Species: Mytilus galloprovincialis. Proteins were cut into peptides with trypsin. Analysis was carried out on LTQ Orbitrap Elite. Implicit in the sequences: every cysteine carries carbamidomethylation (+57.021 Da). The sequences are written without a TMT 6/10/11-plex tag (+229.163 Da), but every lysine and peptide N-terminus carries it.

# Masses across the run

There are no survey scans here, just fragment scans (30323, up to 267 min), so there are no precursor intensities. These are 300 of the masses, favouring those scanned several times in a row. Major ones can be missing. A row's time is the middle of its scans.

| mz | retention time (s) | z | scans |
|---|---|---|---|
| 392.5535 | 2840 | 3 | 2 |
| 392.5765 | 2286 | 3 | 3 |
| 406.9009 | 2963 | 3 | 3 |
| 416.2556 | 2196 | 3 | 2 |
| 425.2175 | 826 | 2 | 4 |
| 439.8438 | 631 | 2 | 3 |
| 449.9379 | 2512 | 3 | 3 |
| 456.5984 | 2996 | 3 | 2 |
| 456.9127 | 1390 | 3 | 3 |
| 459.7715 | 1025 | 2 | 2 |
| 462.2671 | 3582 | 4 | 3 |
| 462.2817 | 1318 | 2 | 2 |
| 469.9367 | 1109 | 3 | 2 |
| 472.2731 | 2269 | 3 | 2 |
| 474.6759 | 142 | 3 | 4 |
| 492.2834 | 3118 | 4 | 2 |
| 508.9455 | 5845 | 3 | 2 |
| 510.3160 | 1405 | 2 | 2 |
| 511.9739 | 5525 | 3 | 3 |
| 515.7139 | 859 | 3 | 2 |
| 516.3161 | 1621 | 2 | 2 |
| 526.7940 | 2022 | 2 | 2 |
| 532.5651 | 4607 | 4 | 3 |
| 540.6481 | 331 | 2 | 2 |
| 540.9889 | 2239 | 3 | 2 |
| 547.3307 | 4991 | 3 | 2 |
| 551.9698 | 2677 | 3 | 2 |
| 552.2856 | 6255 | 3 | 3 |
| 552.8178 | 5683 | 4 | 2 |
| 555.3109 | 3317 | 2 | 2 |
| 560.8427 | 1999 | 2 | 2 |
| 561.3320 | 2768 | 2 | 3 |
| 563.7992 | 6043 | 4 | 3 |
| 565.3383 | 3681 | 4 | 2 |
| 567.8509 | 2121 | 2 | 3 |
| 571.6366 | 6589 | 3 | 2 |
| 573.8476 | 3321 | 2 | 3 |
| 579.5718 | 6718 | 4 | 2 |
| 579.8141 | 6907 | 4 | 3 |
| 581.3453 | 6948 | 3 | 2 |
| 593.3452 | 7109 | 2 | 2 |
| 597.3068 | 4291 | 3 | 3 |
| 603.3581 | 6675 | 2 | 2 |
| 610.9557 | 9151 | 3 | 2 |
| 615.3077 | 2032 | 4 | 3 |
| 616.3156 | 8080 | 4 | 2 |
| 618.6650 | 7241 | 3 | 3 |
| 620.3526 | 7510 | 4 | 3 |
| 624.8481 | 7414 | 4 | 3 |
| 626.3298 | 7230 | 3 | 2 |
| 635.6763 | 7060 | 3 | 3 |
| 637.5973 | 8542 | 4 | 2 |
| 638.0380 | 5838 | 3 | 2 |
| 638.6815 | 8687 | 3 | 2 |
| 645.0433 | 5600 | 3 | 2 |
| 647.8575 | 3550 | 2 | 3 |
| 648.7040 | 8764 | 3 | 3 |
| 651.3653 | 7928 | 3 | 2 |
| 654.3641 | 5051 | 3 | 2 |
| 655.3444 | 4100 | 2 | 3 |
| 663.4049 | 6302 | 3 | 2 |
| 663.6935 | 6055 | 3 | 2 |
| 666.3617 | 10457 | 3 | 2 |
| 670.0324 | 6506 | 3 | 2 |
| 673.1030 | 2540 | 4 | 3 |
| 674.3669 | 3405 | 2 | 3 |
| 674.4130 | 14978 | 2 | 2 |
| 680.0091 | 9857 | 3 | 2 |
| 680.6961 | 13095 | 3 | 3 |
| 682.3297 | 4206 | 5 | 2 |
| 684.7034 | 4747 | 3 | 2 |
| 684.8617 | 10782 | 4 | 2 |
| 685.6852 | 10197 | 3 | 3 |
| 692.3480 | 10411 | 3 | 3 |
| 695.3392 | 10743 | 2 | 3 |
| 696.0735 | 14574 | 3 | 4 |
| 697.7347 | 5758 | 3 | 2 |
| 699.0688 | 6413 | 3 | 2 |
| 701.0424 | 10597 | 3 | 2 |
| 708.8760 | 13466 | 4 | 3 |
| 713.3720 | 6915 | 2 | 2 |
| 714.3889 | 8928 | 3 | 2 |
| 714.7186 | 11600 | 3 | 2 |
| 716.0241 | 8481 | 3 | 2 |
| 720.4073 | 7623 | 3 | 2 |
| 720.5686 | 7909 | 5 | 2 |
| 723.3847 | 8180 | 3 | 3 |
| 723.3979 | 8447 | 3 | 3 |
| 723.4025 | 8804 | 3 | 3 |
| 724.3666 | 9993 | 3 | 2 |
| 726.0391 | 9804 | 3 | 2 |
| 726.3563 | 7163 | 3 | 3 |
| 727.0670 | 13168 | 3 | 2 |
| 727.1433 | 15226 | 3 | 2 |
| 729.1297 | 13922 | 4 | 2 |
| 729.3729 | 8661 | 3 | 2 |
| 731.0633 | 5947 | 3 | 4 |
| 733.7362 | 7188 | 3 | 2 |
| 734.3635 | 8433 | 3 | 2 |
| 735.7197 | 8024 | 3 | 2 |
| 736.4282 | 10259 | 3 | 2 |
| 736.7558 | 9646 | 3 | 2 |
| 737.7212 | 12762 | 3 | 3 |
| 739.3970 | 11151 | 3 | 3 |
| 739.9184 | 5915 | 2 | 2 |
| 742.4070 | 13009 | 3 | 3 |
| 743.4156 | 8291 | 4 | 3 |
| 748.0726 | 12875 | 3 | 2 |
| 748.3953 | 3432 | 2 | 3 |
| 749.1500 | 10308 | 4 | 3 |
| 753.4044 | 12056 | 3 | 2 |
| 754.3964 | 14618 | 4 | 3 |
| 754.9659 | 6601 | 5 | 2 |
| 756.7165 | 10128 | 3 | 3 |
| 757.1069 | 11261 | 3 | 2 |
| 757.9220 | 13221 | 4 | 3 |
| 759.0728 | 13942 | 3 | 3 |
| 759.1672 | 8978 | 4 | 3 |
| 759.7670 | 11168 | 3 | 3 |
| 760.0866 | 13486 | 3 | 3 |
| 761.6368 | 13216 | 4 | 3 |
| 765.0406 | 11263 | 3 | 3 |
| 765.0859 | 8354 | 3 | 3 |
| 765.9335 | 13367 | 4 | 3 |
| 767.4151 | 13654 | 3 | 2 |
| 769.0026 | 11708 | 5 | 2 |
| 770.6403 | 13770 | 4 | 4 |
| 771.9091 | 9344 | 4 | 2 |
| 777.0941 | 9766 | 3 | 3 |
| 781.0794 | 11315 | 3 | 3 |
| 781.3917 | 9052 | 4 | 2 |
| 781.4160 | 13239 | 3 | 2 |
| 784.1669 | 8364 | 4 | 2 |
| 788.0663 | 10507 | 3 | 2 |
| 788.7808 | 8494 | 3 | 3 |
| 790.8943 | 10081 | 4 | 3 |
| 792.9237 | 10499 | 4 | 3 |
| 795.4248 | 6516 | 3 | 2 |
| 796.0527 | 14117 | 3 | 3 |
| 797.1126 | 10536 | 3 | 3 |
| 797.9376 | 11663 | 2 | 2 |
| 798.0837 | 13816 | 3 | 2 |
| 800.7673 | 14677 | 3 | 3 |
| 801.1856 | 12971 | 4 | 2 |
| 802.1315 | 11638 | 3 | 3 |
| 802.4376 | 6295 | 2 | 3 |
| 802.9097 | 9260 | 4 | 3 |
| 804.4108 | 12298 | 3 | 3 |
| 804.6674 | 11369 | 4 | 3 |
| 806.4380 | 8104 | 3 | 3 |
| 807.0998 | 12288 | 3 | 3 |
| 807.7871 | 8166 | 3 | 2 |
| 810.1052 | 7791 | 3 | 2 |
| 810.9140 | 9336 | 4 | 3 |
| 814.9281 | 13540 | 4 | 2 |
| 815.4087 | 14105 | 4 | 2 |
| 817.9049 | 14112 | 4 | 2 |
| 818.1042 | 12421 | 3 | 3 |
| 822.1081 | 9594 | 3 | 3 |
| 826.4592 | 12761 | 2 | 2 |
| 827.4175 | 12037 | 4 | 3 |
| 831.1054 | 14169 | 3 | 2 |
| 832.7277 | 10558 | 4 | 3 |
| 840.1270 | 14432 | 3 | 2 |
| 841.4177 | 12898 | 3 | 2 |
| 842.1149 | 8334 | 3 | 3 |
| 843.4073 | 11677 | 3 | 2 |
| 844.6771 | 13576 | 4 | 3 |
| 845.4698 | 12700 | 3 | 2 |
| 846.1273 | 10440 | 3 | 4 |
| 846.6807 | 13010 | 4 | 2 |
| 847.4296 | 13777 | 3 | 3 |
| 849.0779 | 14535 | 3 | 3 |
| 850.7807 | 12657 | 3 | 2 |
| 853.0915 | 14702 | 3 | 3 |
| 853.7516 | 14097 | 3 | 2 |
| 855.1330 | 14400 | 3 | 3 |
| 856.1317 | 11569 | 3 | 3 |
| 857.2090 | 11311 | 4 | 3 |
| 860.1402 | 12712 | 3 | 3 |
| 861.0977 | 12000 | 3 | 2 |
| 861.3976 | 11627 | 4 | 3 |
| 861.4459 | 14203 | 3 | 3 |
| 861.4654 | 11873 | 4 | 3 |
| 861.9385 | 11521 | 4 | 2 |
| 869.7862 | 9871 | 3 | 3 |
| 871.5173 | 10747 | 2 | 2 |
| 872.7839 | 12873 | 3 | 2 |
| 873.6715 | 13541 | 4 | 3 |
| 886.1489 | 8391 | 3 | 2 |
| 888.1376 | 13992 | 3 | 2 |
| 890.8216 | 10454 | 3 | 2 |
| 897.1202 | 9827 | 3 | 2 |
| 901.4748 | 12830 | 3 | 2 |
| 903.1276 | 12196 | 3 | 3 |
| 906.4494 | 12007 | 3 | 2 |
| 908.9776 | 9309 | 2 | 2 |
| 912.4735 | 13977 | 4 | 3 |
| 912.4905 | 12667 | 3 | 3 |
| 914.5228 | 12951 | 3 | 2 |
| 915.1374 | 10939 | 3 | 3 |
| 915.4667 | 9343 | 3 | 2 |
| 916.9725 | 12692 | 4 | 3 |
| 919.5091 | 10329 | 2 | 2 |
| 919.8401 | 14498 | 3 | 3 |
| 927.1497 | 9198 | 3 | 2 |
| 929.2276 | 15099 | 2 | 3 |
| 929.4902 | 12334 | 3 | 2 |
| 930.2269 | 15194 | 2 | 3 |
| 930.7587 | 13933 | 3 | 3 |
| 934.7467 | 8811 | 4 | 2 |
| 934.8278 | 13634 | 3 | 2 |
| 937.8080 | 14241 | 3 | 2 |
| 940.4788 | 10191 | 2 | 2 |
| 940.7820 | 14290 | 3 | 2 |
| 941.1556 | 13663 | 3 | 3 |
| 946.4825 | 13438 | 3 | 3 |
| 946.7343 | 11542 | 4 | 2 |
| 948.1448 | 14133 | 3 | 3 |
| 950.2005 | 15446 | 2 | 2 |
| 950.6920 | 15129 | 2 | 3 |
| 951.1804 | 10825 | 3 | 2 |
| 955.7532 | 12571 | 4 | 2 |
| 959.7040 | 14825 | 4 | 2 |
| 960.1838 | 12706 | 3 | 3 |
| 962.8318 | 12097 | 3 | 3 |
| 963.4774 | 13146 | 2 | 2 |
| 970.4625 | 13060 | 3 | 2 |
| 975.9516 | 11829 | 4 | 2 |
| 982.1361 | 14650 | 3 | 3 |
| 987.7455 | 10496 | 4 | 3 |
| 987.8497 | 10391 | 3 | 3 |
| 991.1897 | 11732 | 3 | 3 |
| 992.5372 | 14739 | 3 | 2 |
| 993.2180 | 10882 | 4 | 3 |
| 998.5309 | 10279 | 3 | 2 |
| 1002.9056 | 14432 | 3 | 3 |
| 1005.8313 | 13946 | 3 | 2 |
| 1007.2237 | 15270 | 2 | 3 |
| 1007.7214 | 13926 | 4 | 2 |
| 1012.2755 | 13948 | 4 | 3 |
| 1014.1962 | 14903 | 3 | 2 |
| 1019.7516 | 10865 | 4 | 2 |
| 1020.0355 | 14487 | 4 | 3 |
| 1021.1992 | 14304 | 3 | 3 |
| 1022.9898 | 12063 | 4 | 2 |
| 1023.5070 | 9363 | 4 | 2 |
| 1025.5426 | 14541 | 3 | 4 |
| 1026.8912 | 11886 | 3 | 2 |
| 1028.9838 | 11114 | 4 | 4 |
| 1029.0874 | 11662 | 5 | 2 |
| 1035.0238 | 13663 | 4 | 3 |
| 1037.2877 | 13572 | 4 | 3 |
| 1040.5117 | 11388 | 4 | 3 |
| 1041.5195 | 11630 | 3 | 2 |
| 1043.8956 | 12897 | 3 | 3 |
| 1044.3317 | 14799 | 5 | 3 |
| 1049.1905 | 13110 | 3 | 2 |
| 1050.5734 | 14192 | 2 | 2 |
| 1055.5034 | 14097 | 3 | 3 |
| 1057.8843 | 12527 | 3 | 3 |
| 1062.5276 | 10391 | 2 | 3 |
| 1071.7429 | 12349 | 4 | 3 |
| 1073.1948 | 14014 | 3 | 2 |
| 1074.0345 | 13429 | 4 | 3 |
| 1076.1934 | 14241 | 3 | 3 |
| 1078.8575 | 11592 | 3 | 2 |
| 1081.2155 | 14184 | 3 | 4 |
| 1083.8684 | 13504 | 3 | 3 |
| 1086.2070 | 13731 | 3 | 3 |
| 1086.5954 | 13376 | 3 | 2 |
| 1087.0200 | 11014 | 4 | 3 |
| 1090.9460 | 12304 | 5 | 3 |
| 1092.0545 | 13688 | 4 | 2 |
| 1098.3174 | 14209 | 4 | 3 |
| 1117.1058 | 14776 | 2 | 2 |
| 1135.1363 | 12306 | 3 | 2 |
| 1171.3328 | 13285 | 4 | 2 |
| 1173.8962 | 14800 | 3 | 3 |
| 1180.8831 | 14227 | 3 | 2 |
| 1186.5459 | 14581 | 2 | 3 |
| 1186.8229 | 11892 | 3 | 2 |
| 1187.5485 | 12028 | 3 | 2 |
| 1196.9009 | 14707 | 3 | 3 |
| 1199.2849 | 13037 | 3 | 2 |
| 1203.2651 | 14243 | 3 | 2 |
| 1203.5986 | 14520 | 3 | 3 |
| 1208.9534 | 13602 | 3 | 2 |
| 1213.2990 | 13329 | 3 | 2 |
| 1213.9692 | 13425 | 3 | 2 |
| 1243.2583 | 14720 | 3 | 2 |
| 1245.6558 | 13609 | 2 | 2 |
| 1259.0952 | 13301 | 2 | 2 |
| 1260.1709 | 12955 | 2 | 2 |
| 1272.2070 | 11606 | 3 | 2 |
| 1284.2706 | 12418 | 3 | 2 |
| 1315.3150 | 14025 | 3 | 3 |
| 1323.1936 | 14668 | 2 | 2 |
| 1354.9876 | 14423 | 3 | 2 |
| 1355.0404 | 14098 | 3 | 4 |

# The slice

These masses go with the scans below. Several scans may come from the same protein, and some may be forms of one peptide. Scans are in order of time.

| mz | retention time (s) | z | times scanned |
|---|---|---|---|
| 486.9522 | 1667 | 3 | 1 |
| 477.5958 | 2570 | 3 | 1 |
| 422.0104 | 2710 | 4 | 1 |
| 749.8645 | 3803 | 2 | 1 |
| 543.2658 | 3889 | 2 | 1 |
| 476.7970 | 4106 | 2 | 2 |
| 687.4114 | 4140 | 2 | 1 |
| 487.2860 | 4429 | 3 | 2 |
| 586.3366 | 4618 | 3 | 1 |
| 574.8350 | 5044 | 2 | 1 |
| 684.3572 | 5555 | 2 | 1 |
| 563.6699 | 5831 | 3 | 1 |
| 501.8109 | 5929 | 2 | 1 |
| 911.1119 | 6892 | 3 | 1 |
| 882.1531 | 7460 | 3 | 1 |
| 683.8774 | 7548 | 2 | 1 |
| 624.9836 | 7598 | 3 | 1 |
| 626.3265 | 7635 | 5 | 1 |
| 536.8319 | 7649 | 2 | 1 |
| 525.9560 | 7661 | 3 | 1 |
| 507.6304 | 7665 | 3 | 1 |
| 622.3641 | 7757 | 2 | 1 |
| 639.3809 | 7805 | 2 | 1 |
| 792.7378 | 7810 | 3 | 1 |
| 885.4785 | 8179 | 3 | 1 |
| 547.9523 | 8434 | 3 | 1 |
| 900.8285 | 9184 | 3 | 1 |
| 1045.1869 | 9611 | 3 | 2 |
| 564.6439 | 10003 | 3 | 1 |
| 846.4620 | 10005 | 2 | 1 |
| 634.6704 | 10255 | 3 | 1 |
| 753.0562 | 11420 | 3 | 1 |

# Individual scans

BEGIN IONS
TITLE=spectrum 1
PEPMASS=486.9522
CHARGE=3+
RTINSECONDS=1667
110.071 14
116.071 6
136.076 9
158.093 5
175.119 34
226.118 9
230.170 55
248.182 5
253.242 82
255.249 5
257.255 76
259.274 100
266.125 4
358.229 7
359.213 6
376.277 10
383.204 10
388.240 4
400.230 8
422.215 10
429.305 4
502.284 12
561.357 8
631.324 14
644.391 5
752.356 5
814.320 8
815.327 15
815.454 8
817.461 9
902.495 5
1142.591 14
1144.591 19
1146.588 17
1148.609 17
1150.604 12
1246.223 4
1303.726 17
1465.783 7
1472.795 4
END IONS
Assignments:
| m/z | ion |
|---|---|
| 158.093 | y1-NH3 |
| 175.119 | y1 |
| 230.170 | intact tag |
| 383.204 | y3-NH3 |
| 388.240 | b2 |
| 400.230 | y3 |
| 502.284 | b3 |
| 631.324 | b4 |
First choice: SANEAKPQR
Certainty: probable, 85%

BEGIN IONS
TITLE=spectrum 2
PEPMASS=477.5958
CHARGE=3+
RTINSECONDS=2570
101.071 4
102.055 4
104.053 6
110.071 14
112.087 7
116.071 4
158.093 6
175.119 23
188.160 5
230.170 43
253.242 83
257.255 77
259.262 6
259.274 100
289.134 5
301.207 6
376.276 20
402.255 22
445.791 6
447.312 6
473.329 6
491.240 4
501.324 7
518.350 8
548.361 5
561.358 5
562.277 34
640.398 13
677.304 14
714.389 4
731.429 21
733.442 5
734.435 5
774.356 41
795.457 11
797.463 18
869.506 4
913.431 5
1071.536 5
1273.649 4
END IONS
Assignments:
| m/z | ion |
|---|---|
| 101.071 | imm Q |
| 104.053 | imm M |
| 112.087 | imm R-NH3 |
| 158.093 | y1-NH3 |
| 175.119 | y1 |
| 230.170 | intact tag |
| 289.134 | y2-NH3 |
| 301.207 | b1 |
| 402.255 | b2 |
| 473.329 | a3 |
| 491.240 | y4 |
| 501.324 | b3 |
| 562.277 | y5 |
| 640.398 | b4-NH3 |
| 677.304 | y6 |
| 774.356 | y7 |
| 869.506 | b6 |
| 913.431 | y8-NH3 |
First choice: ATVRPDAGQMR
Certainty: secure, 99%

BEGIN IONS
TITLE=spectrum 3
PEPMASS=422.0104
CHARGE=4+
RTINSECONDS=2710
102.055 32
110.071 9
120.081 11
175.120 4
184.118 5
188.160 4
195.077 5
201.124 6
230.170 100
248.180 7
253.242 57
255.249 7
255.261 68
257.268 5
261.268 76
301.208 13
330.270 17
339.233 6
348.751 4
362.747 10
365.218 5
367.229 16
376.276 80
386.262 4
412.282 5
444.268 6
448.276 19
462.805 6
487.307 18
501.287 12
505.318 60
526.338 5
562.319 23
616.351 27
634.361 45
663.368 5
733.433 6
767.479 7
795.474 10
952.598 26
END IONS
Assignments:
| m/z | ion |
|---|---|
| 102.055 | imm E |
| 110.071 | imm H |
| 184.118 | b1^2+ |
| 230.170 | intact tag |
| 339.233 | a1 |
| 362.747 | b2^2+ |
| 367.229 | b1 |
| 376.276 | y1 |
| 412.282 | b3^2+ |
| 487.307 | y2-H2O |
| 505.318 | y2 |
| 526.338 | b5^2+ |
| 616.351 | y3-H2O |
| 634.361 | y3 |
| 733.433 | y4 |
| 952.598 | b4 |
First choice: HKVEVEEK
Certainty: secure, 99%

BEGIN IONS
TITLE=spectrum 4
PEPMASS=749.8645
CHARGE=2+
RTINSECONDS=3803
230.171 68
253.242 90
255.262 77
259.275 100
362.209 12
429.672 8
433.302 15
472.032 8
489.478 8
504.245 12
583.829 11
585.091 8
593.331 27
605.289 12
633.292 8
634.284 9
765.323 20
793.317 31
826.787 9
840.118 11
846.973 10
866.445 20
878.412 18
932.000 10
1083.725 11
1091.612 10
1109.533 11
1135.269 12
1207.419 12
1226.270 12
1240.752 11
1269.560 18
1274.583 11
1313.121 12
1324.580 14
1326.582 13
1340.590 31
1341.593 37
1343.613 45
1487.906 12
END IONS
Assignments:
| m/z | ion |
|---|---|
| 230.171 | intact tag |
| 362.209 | a1 |
| 433.302 | y2 |
| 504.245 | b2 |
| 593.331 | y3 |
| 605.289 | a3 |
| 633.292 | b3 |
| 765.323 | a4 |
| 793.317 | b4 |
| 866.445 | y5 |
| 1109.533 | y7 |
First choice: CNECICGK
Certainty: secure, 99%

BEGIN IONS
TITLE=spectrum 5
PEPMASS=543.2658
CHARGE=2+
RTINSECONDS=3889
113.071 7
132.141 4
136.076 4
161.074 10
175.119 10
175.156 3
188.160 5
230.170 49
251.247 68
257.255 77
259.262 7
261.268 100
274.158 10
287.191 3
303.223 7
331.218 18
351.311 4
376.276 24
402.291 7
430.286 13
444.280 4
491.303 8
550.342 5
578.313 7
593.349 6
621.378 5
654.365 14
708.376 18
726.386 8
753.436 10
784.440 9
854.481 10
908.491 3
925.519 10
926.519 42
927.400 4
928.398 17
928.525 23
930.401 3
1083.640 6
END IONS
Assignments:
| m/z | ion |
|---|---|
| 175.119 | y1 |
| 230.170 | intact tag |
| 287.191 | b1 |
| 578.313 | b4 |
First choice: GFSGMSDR
Certainty: uncertain, 50%

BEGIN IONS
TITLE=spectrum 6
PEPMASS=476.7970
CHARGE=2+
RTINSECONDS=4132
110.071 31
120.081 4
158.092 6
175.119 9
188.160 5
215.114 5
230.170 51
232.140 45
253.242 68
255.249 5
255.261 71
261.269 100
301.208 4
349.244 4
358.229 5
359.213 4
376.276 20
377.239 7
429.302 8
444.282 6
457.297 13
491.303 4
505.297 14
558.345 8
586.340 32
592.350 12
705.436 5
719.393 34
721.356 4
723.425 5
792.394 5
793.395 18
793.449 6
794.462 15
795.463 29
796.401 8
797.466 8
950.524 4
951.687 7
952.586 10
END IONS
Assignments: no ion series assigned
First choice: none found

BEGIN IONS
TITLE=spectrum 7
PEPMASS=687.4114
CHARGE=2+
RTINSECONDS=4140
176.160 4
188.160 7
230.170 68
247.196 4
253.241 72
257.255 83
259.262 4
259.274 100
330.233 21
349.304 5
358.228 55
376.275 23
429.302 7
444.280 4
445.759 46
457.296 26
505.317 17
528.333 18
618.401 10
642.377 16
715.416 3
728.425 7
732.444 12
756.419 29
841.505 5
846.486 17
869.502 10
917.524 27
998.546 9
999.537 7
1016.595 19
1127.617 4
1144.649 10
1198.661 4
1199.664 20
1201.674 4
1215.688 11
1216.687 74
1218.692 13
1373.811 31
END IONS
Assignments:
| m/z | ion |
|---|---|
| 230.170 | intact tag |
| 330.233 | a1 |
| 358.228 | b1 |
| 376.275 | y1 |
| 429.302 | a2 |
| 457.296 | b2 |
| 505.317 | y2 |
| 528.333 | b3 |
| 618.401 | y3 |
| 642.377 | b4 |
| 715.416 | y4-NH3 |
| 728.425 | a5 |
| 732.444 | y4 |
| 756.419 | b5 |
| 841.505 | a6 |
| 846.486 | y5 |
| 869.502 | b6 |
| 917.524 | y6 |
| 998.546 | b7 |
| 1016.595 | y7 |
| 1373.811 | precursor |
First choice: QVANNIEK
Certainty: secure, 99%

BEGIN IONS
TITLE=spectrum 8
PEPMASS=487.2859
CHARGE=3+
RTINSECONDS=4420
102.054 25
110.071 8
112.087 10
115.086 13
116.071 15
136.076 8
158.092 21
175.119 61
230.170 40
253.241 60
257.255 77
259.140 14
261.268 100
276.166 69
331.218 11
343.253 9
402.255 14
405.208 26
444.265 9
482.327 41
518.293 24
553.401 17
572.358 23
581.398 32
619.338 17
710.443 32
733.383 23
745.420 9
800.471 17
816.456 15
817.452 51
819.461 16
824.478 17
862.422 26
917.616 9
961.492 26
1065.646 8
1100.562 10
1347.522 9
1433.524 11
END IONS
Assignments:
| m/z | ion |
|---|---|
| 102.054 | imm E |
| 112.087 | imm R-NH3 |
| 158.092 | y1-NH3 |
| 175.119 | y1 |
| 230.170 | intact tag |
| 259.140 | y2-NH3 |
| 276.166 | y2 |
| 343.253 | b1 |
| 405.208 | y3 |
| 482.327 | b2-NH3 |
| 518.293 | y4 |
| 581.398 | b3-NH3 |
| 619.338 | y5 |
| 710.443 | b4-NH3 |
| 733.383 | y6 |
| 824.478 | b5-NH3 |
| 862.422 | y7 |
| 961.492 | y8 |
| 1100.562 | y9-NH3 |
First choice: LRVENTLETR
Certainty: secure, 99%

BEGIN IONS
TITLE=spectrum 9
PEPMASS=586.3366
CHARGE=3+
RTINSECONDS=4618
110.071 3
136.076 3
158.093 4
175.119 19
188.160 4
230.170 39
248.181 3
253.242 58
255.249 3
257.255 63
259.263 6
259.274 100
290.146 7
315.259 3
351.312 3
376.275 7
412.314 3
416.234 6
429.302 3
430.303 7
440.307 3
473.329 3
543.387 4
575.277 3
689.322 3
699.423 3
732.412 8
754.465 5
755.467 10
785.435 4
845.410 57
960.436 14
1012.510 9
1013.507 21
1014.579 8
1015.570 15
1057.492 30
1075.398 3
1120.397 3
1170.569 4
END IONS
Assignments:
| m/z | ion |
|---|---|
| 158.093 | y1-NH3 |
| 175.119 | y1 |
| 230.170 | intact tag |
| 290.146 | y2 |
| 575.277 | y5 |
| 689.322 | y6 |
| 845.410 | y8 |
| 960.436 | y9 |
| 1057.492 | y10 |
| 1170.569 | y11 |
First choice: KIPN[Deamidated]GVNGVEDR
Certainty: secure, 99%

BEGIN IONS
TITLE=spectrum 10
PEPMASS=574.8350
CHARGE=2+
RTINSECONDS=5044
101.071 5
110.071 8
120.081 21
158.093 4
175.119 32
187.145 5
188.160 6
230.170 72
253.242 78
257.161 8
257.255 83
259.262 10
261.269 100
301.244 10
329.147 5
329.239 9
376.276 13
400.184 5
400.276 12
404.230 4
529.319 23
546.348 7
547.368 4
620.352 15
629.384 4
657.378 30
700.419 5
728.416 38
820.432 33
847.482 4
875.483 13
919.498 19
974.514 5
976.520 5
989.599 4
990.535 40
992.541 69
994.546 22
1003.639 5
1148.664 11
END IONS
Assignments:
| m/z | ion |
|---|---|
| 101.071 | imm Q |
| 120.081 | imm F |
| 158.093 | y1-NH3 |
| 175.119 | y1 |
| 230.170 | intact tag |
| 257.161 | y2-NH3 |
| 301.244 | a1 |
| 329.147 | int(AEQ) |
| 329.239 | b1 |
| 400.184 | int(AEQA) |
| 400.276 | b2 |
| 404.230 | y3-NH3 |
| 529.319 | b3 |
| 620.352 | y5 |
| 629.384 | a4 |
| 657.378 | b4 |
| 700.419 | a5 |
| 728.416 | b5 |
| 820.432 | y7 |
| 847.482 | a6 |
| 875.483 | b6 |
| 1148.664 | precursor |
First choice: VAEQAFVR
Certainty: secure, 99%

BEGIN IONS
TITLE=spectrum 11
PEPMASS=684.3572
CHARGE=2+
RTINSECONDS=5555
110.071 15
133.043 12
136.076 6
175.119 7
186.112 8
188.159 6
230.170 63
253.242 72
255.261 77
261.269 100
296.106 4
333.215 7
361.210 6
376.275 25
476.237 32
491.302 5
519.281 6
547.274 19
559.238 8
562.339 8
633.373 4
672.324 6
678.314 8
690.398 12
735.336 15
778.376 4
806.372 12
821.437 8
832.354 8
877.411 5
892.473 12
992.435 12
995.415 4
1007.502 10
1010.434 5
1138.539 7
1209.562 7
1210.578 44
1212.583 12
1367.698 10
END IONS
Assignments:
| m/z | ion |
|---|---|
| 230.170 | intact tag |
| 333.215 | a1 |
| 361.210 | b1 |
| 376.275 | y1 |
| 476.237 | b2 |
| 491.302 | y2 |
| 519.281 | a3 |
| 547.274 | b3 |
| 562.339 | y3 |
| 633.373 | y4 |
| 678.314 | b4 |
| 690.398 | y5 |
| 735.336 | b5 |
| 778.376 | a6 |
| 806.372 | b6 |
| 821.437 | y6 |
| 877.411 | b7 |
| 892.473 | y7 |
| 992.435 | b8 |
| 1007.502 | y8 |
| 1367.698 | precursor |
First choice: MDAMGAADK
Certainty: secure, 99%

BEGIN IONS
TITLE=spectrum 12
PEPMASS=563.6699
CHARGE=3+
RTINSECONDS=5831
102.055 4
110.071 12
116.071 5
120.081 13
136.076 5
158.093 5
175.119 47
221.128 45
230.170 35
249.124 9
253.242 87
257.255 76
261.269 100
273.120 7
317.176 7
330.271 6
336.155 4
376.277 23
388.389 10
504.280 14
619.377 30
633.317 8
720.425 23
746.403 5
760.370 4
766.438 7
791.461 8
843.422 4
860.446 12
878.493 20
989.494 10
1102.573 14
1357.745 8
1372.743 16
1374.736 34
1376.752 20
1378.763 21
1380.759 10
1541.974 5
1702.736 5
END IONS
Assignments:
| m/z | ion |
|---|---|
| 102.055 | imm E |
| 158.093 | y1-NH3 |
| 175.119 | y1 |
| 230.170 | intact tag |
| 273.120 | y2-NH3 |
| 504.280 | y4 |
| 633.317 | y5 |
| 746.403 | y6 |
| 843.422 | y7-NH3 |
| 860.446 | y7 |
| 989.494 | y8 |
| 1102.573 | y9 |
First choice: KIENLETLDR
Certainty: secure, 99%

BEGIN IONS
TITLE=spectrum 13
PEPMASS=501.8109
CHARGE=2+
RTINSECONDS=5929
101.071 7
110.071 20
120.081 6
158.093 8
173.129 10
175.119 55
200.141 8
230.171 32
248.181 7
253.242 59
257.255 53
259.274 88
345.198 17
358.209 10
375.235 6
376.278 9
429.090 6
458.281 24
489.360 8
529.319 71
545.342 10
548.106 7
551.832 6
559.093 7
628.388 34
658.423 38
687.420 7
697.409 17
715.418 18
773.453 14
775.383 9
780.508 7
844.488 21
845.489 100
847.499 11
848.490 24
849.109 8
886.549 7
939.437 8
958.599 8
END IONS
Assignments:
| m/z | ion |
|---|---|
| 158.093 | y1-NH3 |
| 175.119 | y1 |
| 230.171 | intact tag |
| 345.198 | b1 |
| 358.209 | y3-NH3 |
| 375.235 | y3 |
| 458.281 | b2 |
| 529.319 | b3 |
| 545.342 | y5 |
| 628.388 | b4 |
| 658.423 | y6 |
| 687.420 | a5 |
| 697.409 | b5-H2O |
| 715.418 | b5 |
First choice: DLAVSLR
Certainty: probable, 85%

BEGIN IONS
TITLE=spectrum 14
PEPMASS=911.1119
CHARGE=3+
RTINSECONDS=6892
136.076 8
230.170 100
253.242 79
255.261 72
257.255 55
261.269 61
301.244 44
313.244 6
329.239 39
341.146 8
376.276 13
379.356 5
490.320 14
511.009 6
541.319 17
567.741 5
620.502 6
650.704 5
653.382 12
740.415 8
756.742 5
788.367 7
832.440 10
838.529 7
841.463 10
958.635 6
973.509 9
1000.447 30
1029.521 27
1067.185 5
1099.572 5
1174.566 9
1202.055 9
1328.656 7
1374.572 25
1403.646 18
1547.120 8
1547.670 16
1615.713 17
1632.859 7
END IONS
Assignments:
| m/z | ion |
|---|---|
| 136.076 | imm Y |
| 230.170 | intact tag |
| 301.244 | a1 |
| 329.239 | b1 |
| 341.146 | int(PDQ) |
| 376.276 | y1 |
| 490.320 | y2 |
| 541.319 | b3 |
| 653.382 | y3 |
| 740.415 | y4 |
| 788.367 | int(PDQYQR) |
| 832.440 | b5 |
| 841.463 | y5 |
| 1029.521 | y7 |
| 1099.572 | b7-NH3 |
| 1202.055 | y19^2+ |
| 1403.646 | y11 |
First choice: VPDQYQRPDGAMDGMTSYNK
Certainty: secure, 99%

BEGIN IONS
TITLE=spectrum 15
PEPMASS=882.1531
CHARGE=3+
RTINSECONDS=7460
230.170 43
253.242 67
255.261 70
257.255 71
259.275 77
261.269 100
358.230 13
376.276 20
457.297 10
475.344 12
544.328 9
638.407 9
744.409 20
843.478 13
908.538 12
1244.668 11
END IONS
Assignments:
| m/z | ion |
|---|---|
| 230.170 | intact tag |
| 358.230 | b2 |
| 376.276 | y1 |
| 457.297 | b3 |
| 475.344 | y2 |
| 544.328 | b4 |
| 638.407 | y3 |
| 744.409 | b6 |
| 843.478 | b7 |
| 908.538 | y6 |
First choice: GAVSAEVYKEEDAAQYVK
Certainty: secure, 99%

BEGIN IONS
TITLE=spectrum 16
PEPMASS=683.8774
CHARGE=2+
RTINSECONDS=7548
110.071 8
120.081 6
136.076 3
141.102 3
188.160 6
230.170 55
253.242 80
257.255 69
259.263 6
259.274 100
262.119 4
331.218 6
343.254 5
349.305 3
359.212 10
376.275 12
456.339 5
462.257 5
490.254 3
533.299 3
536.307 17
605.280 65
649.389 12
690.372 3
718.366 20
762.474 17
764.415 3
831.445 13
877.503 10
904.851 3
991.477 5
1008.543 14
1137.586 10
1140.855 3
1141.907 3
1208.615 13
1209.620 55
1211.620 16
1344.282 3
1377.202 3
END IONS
Assignments:
| m/z | ion |
|---|---|
| 230.170 | intact tag |
| 331.218 | a1 |
| 359.212 | b1 |
| 376.275 | y1 |
| 462.257 | a2 |
| 490.254 | b2 |
| 536.307 | y2 |
| 605.280 | b3 |
| 649.389 | y3 |
| 690.372 | a4 |
| 718.366 | b4 |
| 762.474 | y4 |
| 831.445 | b5 |
| 877.503 | y5 |
| 991.477 | b6 |
| 1008.543 | y6 |
First choice: EMDILCK
Certainty: secure, 99%

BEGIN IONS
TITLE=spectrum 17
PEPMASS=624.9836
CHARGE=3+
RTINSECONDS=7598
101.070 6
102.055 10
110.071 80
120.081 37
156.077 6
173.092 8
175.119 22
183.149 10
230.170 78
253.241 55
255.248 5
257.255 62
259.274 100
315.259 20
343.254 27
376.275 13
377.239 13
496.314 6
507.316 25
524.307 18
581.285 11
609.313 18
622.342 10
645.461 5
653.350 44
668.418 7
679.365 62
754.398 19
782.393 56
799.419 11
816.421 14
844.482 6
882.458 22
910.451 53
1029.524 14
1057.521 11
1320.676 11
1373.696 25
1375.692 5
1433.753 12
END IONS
Assignments:
| m/z | ion |
|---|---|
| 101.070 | imm Q |
| 102.055 | imm E |
| 110.071 | imm H |
| 120.081 | imm F |
| 230.170 | intact tag |
| 376.275 | y1 |
| 377.239 | b1 |
| 496.314 | a2 |
| 507.316 | y2 |
| 524.307 | b2 |
| 622.342 | y3 |
| 653.350 | b3 |
| 679.365 | y4 |
| 754.398 | a4 |
| 782.393 | b4 |
| 816.421 | y5 |
| 882.458 | a5 |
| 910.451 | b5 |
| 1029.524 | a6 |
| 1057.521 | b6 |
First choice: FFEEQFHGDMK
Certainty: secure, 99%

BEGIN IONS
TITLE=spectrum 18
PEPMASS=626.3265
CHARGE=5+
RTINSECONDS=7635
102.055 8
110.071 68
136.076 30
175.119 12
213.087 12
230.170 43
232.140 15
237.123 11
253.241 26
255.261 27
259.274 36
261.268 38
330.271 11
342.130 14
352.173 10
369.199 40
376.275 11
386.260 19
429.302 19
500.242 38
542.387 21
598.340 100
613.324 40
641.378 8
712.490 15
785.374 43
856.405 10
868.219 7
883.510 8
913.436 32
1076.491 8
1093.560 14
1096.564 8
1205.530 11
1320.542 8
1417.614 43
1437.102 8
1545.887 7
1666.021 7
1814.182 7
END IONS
Assignments:
| m/z | ion |
|---|---|
| 102.055 | imm E |
| 110.071 | imm H |
| 136.076 | imm Y |
| 175.119 | y1 |
| 213.087 | int(PD) |
| 230.170 | intact tag |
| 232.140 | y2 |
| 342.130 | int(PDE) |
| 352.173 | y3-NH3 |
| 369.199 | y3 |
| 386.260 | b2 |
| 429.302 | int(AK) |
| 500.242 | y4 |
| 542.387 | int(LAK) |
| 598.340 | b4 |
| 613.324 | y5 |
| 641.378 | int(AKPD) |
| 785.374 | y7 |
| 856.405 | y8 |
| 913.436 | y9 |
| 1076.491 | y10 |
| 1205.530 | y11 |
| 1417.614 | y13 |
First choice: VGPDHTYGILAKPDEYGAGDLMHGR
Certainty: secure, 99%

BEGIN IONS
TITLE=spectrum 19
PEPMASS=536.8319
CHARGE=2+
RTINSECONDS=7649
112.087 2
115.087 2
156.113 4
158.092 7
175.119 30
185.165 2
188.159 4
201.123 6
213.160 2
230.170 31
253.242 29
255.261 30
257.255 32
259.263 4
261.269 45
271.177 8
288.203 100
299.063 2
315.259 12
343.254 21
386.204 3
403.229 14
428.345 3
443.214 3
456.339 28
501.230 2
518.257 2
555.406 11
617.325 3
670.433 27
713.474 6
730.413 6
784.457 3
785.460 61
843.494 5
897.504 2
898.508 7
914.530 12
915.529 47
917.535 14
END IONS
Assignments:
| m/z | ion |
|---|---|
| 112.087 | imm R-NH3 |
| 158.092 | y1-NH3 |
| 175.119 | y1 |
| 185.165 | int(LV-CO) |
| 213.160 | int(LV) |
| 230.170 | intact tag |
| 271.177 | y2-NH3 |
| 288.203 | y2 |
| 315.259 | a1 |
| 343.254 | b1 |
| 386.204 | y3-NH3 |
| 403.229 | y3 |
| 428.345 | a2 |
| 443.214 | int(LVDD) |
| 456.339 | b2 |
| 501.230 | y4-NH3 |
| 518.257 | y4 |
| 555.406 | b3 |
| 617.325 | y5 |
| 670.433 | b4 |
| 730.413 | y6 |
| 785.460 | b5 |
First choice: LLVDDLR
Certainty: secure, 98%

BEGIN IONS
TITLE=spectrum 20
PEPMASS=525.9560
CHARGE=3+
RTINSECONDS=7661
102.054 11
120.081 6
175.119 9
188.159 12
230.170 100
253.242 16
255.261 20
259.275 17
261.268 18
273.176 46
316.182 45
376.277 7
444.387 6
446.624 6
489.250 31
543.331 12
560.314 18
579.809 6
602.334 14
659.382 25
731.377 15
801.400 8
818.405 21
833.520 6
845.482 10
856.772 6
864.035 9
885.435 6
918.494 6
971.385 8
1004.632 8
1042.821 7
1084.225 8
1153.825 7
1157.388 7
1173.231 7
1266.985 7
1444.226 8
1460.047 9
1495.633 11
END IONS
Assignments:
| m/z | ion |
|---|---|
| 102.054 | imm E |
| 175.119 | y1 |
| 230.170 | intact tag |
| 489.250 | b3 |
| 560.314 | y5 |
| 602.334 | b4 |
| 659.382 | y6 |
| 731.377 | b5 |
| 818.405 | b6 |
| 845.482 | y8 |
First choice: SGDLESVVNGTIR
Certainty: secure, 99%

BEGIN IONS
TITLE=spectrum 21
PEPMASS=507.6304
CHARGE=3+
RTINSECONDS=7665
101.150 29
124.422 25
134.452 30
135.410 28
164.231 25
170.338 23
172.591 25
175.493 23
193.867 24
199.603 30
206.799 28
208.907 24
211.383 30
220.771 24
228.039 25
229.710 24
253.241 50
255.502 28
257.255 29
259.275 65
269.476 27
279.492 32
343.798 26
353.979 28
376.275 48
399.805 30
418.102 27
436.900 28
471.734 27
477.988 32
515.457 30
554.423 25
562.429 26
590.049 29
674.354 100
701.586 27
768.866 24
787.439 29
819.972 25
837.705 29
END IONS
Assignments: no ion series assigned
First choice: no confident match

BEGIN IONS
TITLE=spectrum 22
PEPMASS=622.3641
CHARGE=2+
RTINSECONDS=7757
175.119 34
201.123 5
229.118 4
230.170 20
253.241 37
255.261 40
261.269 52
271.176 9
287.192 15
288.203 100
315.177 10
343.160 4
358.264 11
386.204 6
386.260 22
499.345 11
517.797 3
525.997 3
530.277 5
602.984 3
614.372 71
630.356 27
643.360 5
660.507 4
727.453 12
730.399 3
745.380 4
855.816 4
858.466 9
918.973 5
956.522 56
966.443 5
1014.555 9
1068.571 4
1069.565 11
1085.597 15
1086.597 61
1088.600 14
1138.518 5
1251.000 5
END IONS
Assignments:
| m/z | ion |
|---|---|
| 175.119 | y1 |
| 201.123 | int(ID-CO) |
| 229.118 | int(ID) |
| 230.170 | intact tag |
| 271.176 | y2-NH3 |
| 287.192 | b1 |
| 288.203 | y2 |
| 343.160 | int(DIN) |
| 358.264 | a2 |
| 386.204 | y3-NH3 |
| 386.260 | b2 |
| 499.345 | b3 |
| 614.372 | b4 |
| 630.356 | y5 |
| 727.453 | b5 |
| 745.380 | y6 |
| 858.466 | y7 |
| 956.522 | b7 |
First choice: GVIDINDLR
Certainty: secure, 99%

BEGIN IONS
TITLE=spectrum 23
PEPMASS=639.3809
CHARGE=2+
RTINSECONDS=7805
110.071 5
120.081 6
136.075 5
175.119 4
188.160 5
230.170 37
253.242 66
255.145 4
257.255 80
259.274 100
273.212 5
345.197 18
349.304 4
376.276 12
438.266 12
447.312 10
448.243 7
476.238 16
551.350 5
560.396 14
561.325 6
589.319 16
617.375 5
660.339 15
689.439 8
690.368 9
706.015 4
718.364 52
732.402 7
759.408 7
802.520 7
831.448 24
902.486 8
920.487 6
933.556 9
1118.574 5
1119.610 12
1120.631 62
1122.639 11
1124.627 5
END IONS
Assignments:
| m/z | ion |
|---|---|
| 230.170 | intact tag |
| 345.197 | b1 |
| 376.276 | y1 |
| 447.312 | y2 |
| 448.243 | a2 |
| 476.238 | b2 |
| 560.396 | y3 |
| 561.325 | a3 |
| 589.319 | b3 |
| 689.439 | y4 |
| 690.368 | a4 |
| 718.364 | b4 |
| 802.520 | y5 |
| 831.448 | b5 |
| 902.486 | b6 |
| 933.556 | y6 |
First choice: DMLELAK
Certainty: probable, 95%

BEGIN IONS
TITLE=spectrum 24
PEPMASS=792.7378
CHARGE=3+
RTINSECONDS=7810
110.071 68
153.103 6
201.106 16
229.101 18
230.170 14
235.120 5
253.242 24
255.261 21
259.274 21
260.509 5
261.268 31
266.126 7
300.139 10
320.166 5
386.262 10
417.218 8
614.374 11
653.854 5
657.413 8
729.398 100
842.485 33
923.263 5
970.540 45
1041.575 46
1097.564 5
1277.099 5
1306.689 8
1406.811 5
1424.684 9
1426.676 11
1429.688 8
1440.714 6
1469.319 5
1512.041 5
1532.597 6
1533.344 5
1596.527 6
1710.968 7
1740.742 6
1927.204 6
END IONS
Assignments:
| m/z | ion |
|---|---|
| 110.071 | imm H |
| 201.106 | int(PM-CO) |
| 229.101 | int(PM) |
| 230.170 | intact tag |
| 235.120 | int(HP) |
| 266.126 | int(HQ) |
| 300.139 | int(PMA) |
| 320.166 | y3 |
| 386.262 | b2 |
| 417.218 | y4 |
| 614.374 | b4 |
| 653.854 | b10^2+ |
| 729.398 | b5 |
| 842.485 | b6 |
| 970.540 | b7 |
| 1041.575 | b8 |
| 1306.689 | b10 |
First choice: GVIDDIQAHQVMTGQHPMAV
Certainty: probable, 90%

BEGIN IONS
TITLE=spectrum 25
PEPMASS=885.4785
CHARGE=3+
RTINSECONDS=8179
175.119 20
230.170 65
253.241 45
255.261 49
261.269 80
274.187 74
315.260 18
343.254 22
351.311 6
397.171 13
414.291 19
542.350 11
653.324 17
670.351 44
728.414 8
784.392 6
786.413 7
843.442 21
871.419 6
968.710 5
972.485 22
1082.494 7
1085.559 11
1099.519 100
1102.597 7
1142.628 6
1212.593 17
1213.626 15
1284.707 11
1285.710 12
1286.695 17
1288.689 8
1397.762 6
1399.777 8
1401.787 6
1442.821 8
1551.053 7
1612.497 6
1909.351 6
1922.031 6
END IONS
Assignments:
| m/z | ion |
|---|---|
| 175.119 | y1 |
| 230.170 | intact tag |
| 274.187 | y2 |
| 315.260 | a1 |
| 343.254 | b1 |
| 397.171 | int(PPSD) |
| 414.291 | b2 |
| 542.350 | b3 |
| 653.324 | y6-NH3 |
| 670.351 | y6 |
| 728.414 | b5 |
| 784.392 | y7 |
| 843.442 | b6 |
| 871.419 | y8 |
| 972.485 | b7 |
| 1082.494 | y10-NH3 |
| 1085.559 | b8 |
| 1099.519 | y10 |
| 1212.593 | y11 |
| 1442.821 | b9 |
First choice: IAQADDELKLPMSNPPSDVR
Certainty: secure, 99%

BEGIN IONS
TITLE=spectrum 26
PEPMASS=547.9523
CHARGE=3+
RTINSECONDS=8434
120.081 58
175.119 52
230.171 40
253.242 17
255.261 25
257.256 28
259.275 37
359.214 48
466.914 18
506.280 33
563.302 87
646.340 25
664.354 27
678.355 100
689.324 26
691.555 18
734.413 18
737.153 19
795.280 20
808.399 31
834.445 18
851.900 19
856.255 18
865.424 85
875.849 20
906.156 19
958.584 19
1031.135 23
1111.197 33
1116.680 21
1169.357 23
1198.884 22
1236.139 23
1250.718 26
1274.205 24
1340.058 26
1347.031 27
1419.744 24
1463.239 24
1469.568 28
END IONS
Assignments:
| m/z | ion |
|---|---|
| 120.081 | imm F |
| 175.119 | y1 |
| 230.171 | intact tag |
| 359.214 | b1 |
| 506.280 | b2 |
| 563.302 | b3 |
| 646.340 | b4-H2O |
| 664.354 | b4 |
| 678.355 | y5 |
| 808.399 | b6 |
| 834.445 | y7 |
| 865.424 | b7 |
First choice: EFGTSGGVNLFER
Certainty: secure, 99%

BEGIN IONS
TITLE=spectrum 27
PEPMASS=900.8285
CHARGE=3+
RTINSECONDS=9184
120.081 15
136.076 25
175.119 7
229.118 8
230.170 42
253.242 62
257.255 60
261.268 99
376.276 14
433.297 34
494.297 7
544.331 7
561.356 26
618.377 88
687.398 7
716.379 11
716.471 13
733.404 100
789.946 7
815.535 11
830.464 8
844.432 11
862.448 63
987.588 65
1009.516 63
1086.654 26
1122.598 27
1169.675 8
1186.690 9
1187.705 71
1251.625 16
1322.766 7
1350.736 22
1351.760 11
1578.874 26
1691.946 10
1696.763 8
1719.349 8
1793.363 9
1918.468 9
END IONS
Assignments:
| m/z | ion |
|---|---|
| 120.081 | imm F |
| 136.076 | imm Y |
| 229.118 | int(EV) |
| 230.170 | intact tag |
| 376.276 | y1 |
| 433.297 | y2 |
| 494.297 | b5^2+ |
| 544.331 | y3-NH3 |
| 561.356 | y3 |
| 618.377 | y4 |
| 716.379 | y5-NH3 |
| 716.471 | b2 |
| 733.404 | y5 |
| 789.946 | b10^2+ |
| 815.535 | b3 |
| 844.432 | y6-H2O |
| 862.448 | y6 |
| 987.588 | b5 |
| 1009.516 | y7 |
| 1086.654 | b6 |
| 1122.598 | y8 |
| 1187.705 | b7 |
| 1350.736 | precursor^2+ |
| 1578.874 | b10 |
First choice: KEVGDVTYVELFEN[Deamidated]GQGK
Certainty: secure, 99%

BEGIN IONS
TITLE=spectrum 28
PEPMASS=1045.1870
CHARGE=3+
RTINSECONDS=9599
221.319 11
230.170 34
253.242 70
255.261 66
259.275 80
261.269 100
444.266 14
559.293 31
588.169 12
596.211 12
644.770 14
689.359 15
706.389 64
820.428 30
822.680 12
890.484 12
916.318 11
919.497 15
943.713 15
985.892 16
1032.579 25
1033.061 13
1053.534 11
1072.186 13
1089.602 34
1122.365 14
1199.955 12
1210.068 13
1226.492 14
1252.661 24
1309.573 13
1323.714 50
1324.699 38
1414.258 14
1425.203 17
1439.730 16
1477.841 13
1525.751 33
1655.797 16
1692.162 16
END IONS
Assignments:
| m/z | ion |
|---|---|
| 230.170 | intact tag |
| 444.266 | b2 |
| 559.293 | b3 |
| 689.359 | y6-NH3 |
| 706.389 | y6 |
| 820.428 | y7 |
| 919.497 | y8 |
| 1032.579 | y9 |
| 1089.602 | y10 |
| 1252.661 | y11 |
| 1323.714 | y12 |
| 1525.751 | y14 |
First choice: VDDNKNYGDESDAYGLVNPSIFSR
Certainty: probable, 90%

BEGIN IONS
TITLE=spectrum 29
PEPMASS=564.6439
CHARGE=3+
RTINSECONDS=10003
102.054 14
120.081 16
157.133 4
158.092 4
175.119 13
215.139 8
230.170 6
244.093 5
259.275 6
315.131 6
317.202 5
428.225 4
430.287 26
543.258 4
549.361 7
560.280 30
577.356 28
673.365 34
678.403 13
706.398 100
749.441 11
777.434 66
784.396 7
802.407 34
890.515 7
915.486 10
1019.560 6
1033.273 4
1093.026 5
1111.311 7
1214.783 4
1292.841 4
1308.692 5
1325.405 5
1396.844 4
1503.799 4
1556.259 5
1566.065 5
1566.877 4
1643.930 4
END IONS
Assignments:
| m/z | ion |
|---|---|
| 102.054 | imm E |
| 120.081 | imm F |
| 158.092 | y1-NH3 |
| 175.119 | y1 |
| 230.170 | intact tag |
| 244.093 | int(DQ) |
| 315.131 | int(DQA) |
| 317.202 | b1 |
| 428.225 | y4-NH3 |
| 430.287 | b2 |
| 543.258 | y5-NH3 |
| 549.361 | a3 |
| 560.280 | y5 |
| 577.356 | b3 |
| 673.365 | y6 |
| 678.403 | a4 |
| 706.398 | b4 |
| 749.441 | a5 |
| 777.434 | b5 |
| 784.396 | y7-H2O |
| 802.407 | y7 |
| 890.515 | b6 |
| 915.486 | y8 |
| 1019.560 | b7 |
First choice: SLFEAIEIDQAAR
Certainty: secure, 99%

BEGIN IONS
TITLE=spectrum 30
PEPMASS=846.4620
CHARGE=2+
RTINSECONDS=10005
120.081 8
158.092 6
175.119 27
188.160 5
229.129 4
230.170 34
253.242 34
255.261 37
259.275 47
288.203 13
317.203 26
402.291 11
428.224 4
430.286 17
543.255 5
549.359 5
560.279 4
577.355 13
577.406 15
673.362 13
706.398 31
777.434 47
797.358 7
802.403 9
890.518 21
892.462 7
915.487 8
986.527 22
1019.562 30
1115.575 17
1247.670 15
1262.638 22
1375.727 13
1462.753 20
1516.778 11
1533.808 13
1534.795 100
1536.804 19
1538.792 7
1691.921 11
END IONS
The same neutral mass as scan 29, in a different charge state and at about the same time. Shared peaks include that scan's b5, b6, b7, y1, y5, y6, y7 and y8.
Assignments:
| m/z | ion |
|---|---|
| 120.081 | imm F |
| 158.092 | y1-NH3 |
| 175.119 | y1 |
| 229.129 | y2-NH3 |
| 230.170 | intact tag |
| 317.203 | b1 |
| 402.291 | a2 |
| 428.224 | y4-NH3 |
| 430.286 | b2 |
| 543.255 | y5-NH3 |
| 549.359 | a3 |
| 560.279 | y5 |
| 577.355 | b3 |
| 673.362 | y6 |
| 706.398 | b4 |
| 777.434 | b5 |
| 802.403 | y7 |
| 890.518 | b6 |
| 915.487 | y8 |
| 986.527 | y9 |
| 1019.562 | b7 |
| 1115.575 | y10 |
| 1247.670 | b9 |
| 1262.638 | y11 |
| 1375.727 | b10 |
| 1691.921 | precursor |
First choice: SLFEAIEIDQAAR
Certainty: secure, 99%

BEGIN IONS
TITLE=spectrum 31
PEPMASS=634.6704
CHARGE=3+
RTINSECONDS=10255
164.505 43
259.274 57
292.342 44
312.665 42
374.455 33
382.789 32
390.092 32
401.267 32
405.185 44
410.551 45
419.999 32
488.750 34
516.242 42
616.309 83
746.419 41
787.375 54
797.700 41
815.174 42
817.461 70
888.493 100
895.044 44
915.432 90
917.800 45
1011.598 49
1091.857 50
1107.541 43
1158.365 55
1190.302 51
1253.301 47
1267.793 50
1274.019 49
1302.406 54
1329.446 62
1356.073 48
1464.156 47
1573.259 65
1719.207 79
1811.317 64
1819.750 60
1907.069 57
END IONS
Assignments:
| m/z | ion |
|---|---|
| 616.309 | b4 |
| 746.419 | y6 |
| 787.375 | b6 |
| 817.461 | y7 |
| 888.493 | y8 |
| 915.432 | b8 |
First choice: GVDDNGAGVAAMLEVVR
Certainty: probable, 90%

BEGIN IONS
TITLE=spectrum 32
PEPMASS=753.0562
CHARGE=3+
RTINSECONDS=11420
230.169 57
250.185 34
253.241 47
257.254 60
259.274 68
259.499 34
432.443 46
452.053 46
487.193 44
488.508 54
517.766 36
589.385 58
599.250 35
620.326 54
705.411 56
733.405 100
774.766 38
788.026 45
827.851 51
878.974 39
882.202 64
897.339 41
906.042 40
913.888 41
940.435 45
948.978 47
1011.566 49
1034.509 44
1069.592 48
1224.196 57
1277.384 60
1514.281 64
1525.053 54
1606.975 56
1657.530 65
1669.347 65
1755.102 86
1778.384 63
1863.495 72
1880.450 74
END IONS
Assignments:
| m/z | ion |
|---|---|
| 230.169 | intact tag |
| 589.385 | y3 |
| 620.326 | b3 |
| 705.411 | a4 |
| 733.405 | b4 |
| 1034.509 | b6 |
First choice: EFNLWDNELDYVNK
Certainty: probable, 90%

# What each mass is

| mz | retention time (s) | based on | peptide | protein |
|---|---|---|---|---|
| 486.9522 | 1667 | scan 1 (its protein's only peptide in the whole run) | SANEAKPQR | Coiled-coil domain-containing protein 9 (A0A8B6HNF0) (rests on one peptide) |
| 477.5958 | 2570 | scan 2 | ATVRPDAGQMR | EF-hand domain-containing protein (A0A8B6FRA0) |
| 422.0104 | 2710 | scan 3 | HKVEVEEK | Guanylate kinase-like domain-containing protein (A0A8B6F3U8) |
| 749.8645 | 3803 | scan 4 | CNECICGK | Uncharacterized protein (A0A8B6H4Z9) |
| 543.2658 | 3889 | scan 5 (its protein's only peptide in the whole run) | GFSGMSDR (only a guess) | Heterogeneous nuclear ribonucleoprotein G (A0A8B6DM48), if the peptide is right (rests on one peptide) |
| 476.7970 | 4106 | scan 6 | unknown | - |
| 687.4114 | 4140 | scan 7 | QVANNIEK | Multifunctional fusion protein (A0A8B6HF71) |
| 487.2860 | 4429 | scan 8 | LRVENTLETR | V-type H+-transporting ATPase subunit E (A0A8B6C2G0) |
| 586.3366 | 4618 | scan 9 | KIPN[Deamidated]GVNGVEDR | dihydropyrimidinase (A0A8B6H9E3) |
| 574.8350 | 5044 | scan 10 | VAEQAFVR | WD repeat-containing protein 35 (A0A8B6BT49) |
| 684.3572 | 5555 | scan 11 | MDAMGAADK | RRM domain-containing protein (A0A8B6H7K9) |
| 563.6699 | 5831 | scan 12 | KIENLETLDR | Guanylate kinase-like domain-containing protein (A0A8B6F3U8) |
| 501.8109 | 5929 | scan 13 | DLAVSLR | WD repeat-containing protein 35 (A0A8B6BT49) |
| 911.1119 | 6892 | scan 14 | VPDQYQRPDGAMDGMTSYNK | Uncharacterized protein (A0A8B6H4Z9) |
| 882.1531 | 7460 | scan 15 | GAVSAEVYKEEDAAQYVK | cAMP-dependent protein kinase regulator (A0A8B6DWN7) |
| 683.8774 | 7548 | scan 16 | EMDILCK | dihydropyrimidinase (A0A8B6H9E3) |
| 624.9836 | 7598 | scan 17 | FFEEQFHGDMK | cysteine--tRNA ligase (A0A8B6F3Y2) |
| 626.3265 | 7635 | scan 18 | VGPDHTYGILAKPDEYGAGDLMHGR | EF-hand domain-containing protein (A0A8B6FRA0) |
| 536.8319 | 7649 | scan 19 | LLVDDLR | Protein farnesyltransferase/geranylgeranyltransferase type-1 subunit alpha (A0A8B6D1H1) |
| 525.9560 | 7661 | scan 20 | SGDLESVVNGTIR | Multifunctional fusion protein (A0A8B6HF71) |
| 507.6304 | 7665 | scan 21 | unknown | - |
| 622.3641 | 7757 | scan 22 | GVIDINDLR | EF-hand domain-containing protein (A0A8B6FRA0) |
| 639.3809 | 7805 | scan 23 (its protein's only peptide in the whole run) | DMLELAK | 26S proteasome non-ATPase regulatory subunit 14 (A0A8B6D262) (rests on one peptide) |
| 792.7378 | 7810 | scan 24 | GVIDDIQAHQVMTGQHPMAV | EF-hand domain-containing protein (A0A8B6FRA0) |
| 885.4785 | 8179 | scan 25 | IAQADDELKLPMSNPPSDVR | MAGUK p55 subfamily member 6 (A0A8B6DCW7) |
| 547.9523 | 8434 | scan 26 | EFGTSGGVNLFER | Uncharacterized protein (A0A8B6F9E0) |
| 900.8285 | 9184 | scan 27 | KEVGDVTYVELFEN[Deamidated]GQGK | RRM domain-containing protein (A0A8B6H7K9) |
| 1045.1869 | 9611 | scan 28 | VDDNKNYGDESDAYGLVNPSIFSR | EF-hand domain-containing protein (A0A8B6FRA0) |
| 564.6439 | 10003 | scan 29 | SLFEAIEIDQAAR | 4-hydroxyphenylpyruvate dioxygenase (A0A8B6BF89) |
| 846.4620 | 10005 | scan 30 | SLFEAIEIDQAAR | 4-hydroxyphenylpyruvate dioxygenase (A0A8B6BF89) |
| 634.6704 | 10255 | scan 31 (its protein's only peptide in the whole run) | GVDDNGAGVAAMLEVVR | Peptidase M28 domain-containing protein (A0A8B6DKE7) (rests on one peptide) |
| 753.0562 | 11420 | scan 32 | EFNLWDNELDYVNK | Protein farnesyltransferase/geranylgeranyltransferase type-1 subunit alpha (A0A8B6D1H1) |

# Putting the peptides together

- Scans 2, 18, 22, 24 and 28: 5 peptides of EF-hand domain-containing protein (MGAL_10B085288, A0A8B6FRA0). These scans cover residues 63-73, 277-301, 348-356, 491-514 and 570-589 of its 589 residues.
- Scans 3 and 12: 2 peptides of Guanylate kinase-like domain-containing protein (MGAL_10B047624, A0A8B6F3U8). These scans cover residues 261-270 and 351-358 of its 805 residues.
- Scans 4 and 14: 2 peptides of Uncharacterized protein (MGAL_10B021404, A0A8B6H4Z9). These scans cover residues 5-12 and 84-103 of its 449 residues.
- Scans 7 and 20: 2 peptides of Multifunctional fusion protein (MGAL_10B087432, A0A8B6HF71). These scans cover residues 305-312 and 334-346 of its 557 residues.
- Scans 9 and 16: 2 peptides of dihydropyrimidinase (MGAL_10B083983, A0A8B6H9E3). These scans cover residues 195-201 and 394-405 of its 622 residues.
- Scans 10 and 13: 2 peptides of WD repeat-containing protein 35 (MGAL_10B057887, A0A8B6BT49). These scans cover residues 709-716 and 763-769 of its 1188 residues.
- Scans 11 and 27: 2 peptides of RRM domain-containing protein (MGAL_10B088761, A0A8B6H7K9). These scans cover residues 93-110 and 273-281 of its 624 residues.
- Scans 19 and 32: 2 peptides of Protein farnesyltransferase/geranylgeranyltransferase type-1 subunit alpha (MGAL_10B015334, A0A8B6D1H1). These scans cover residues 162-182 of its 331 residues.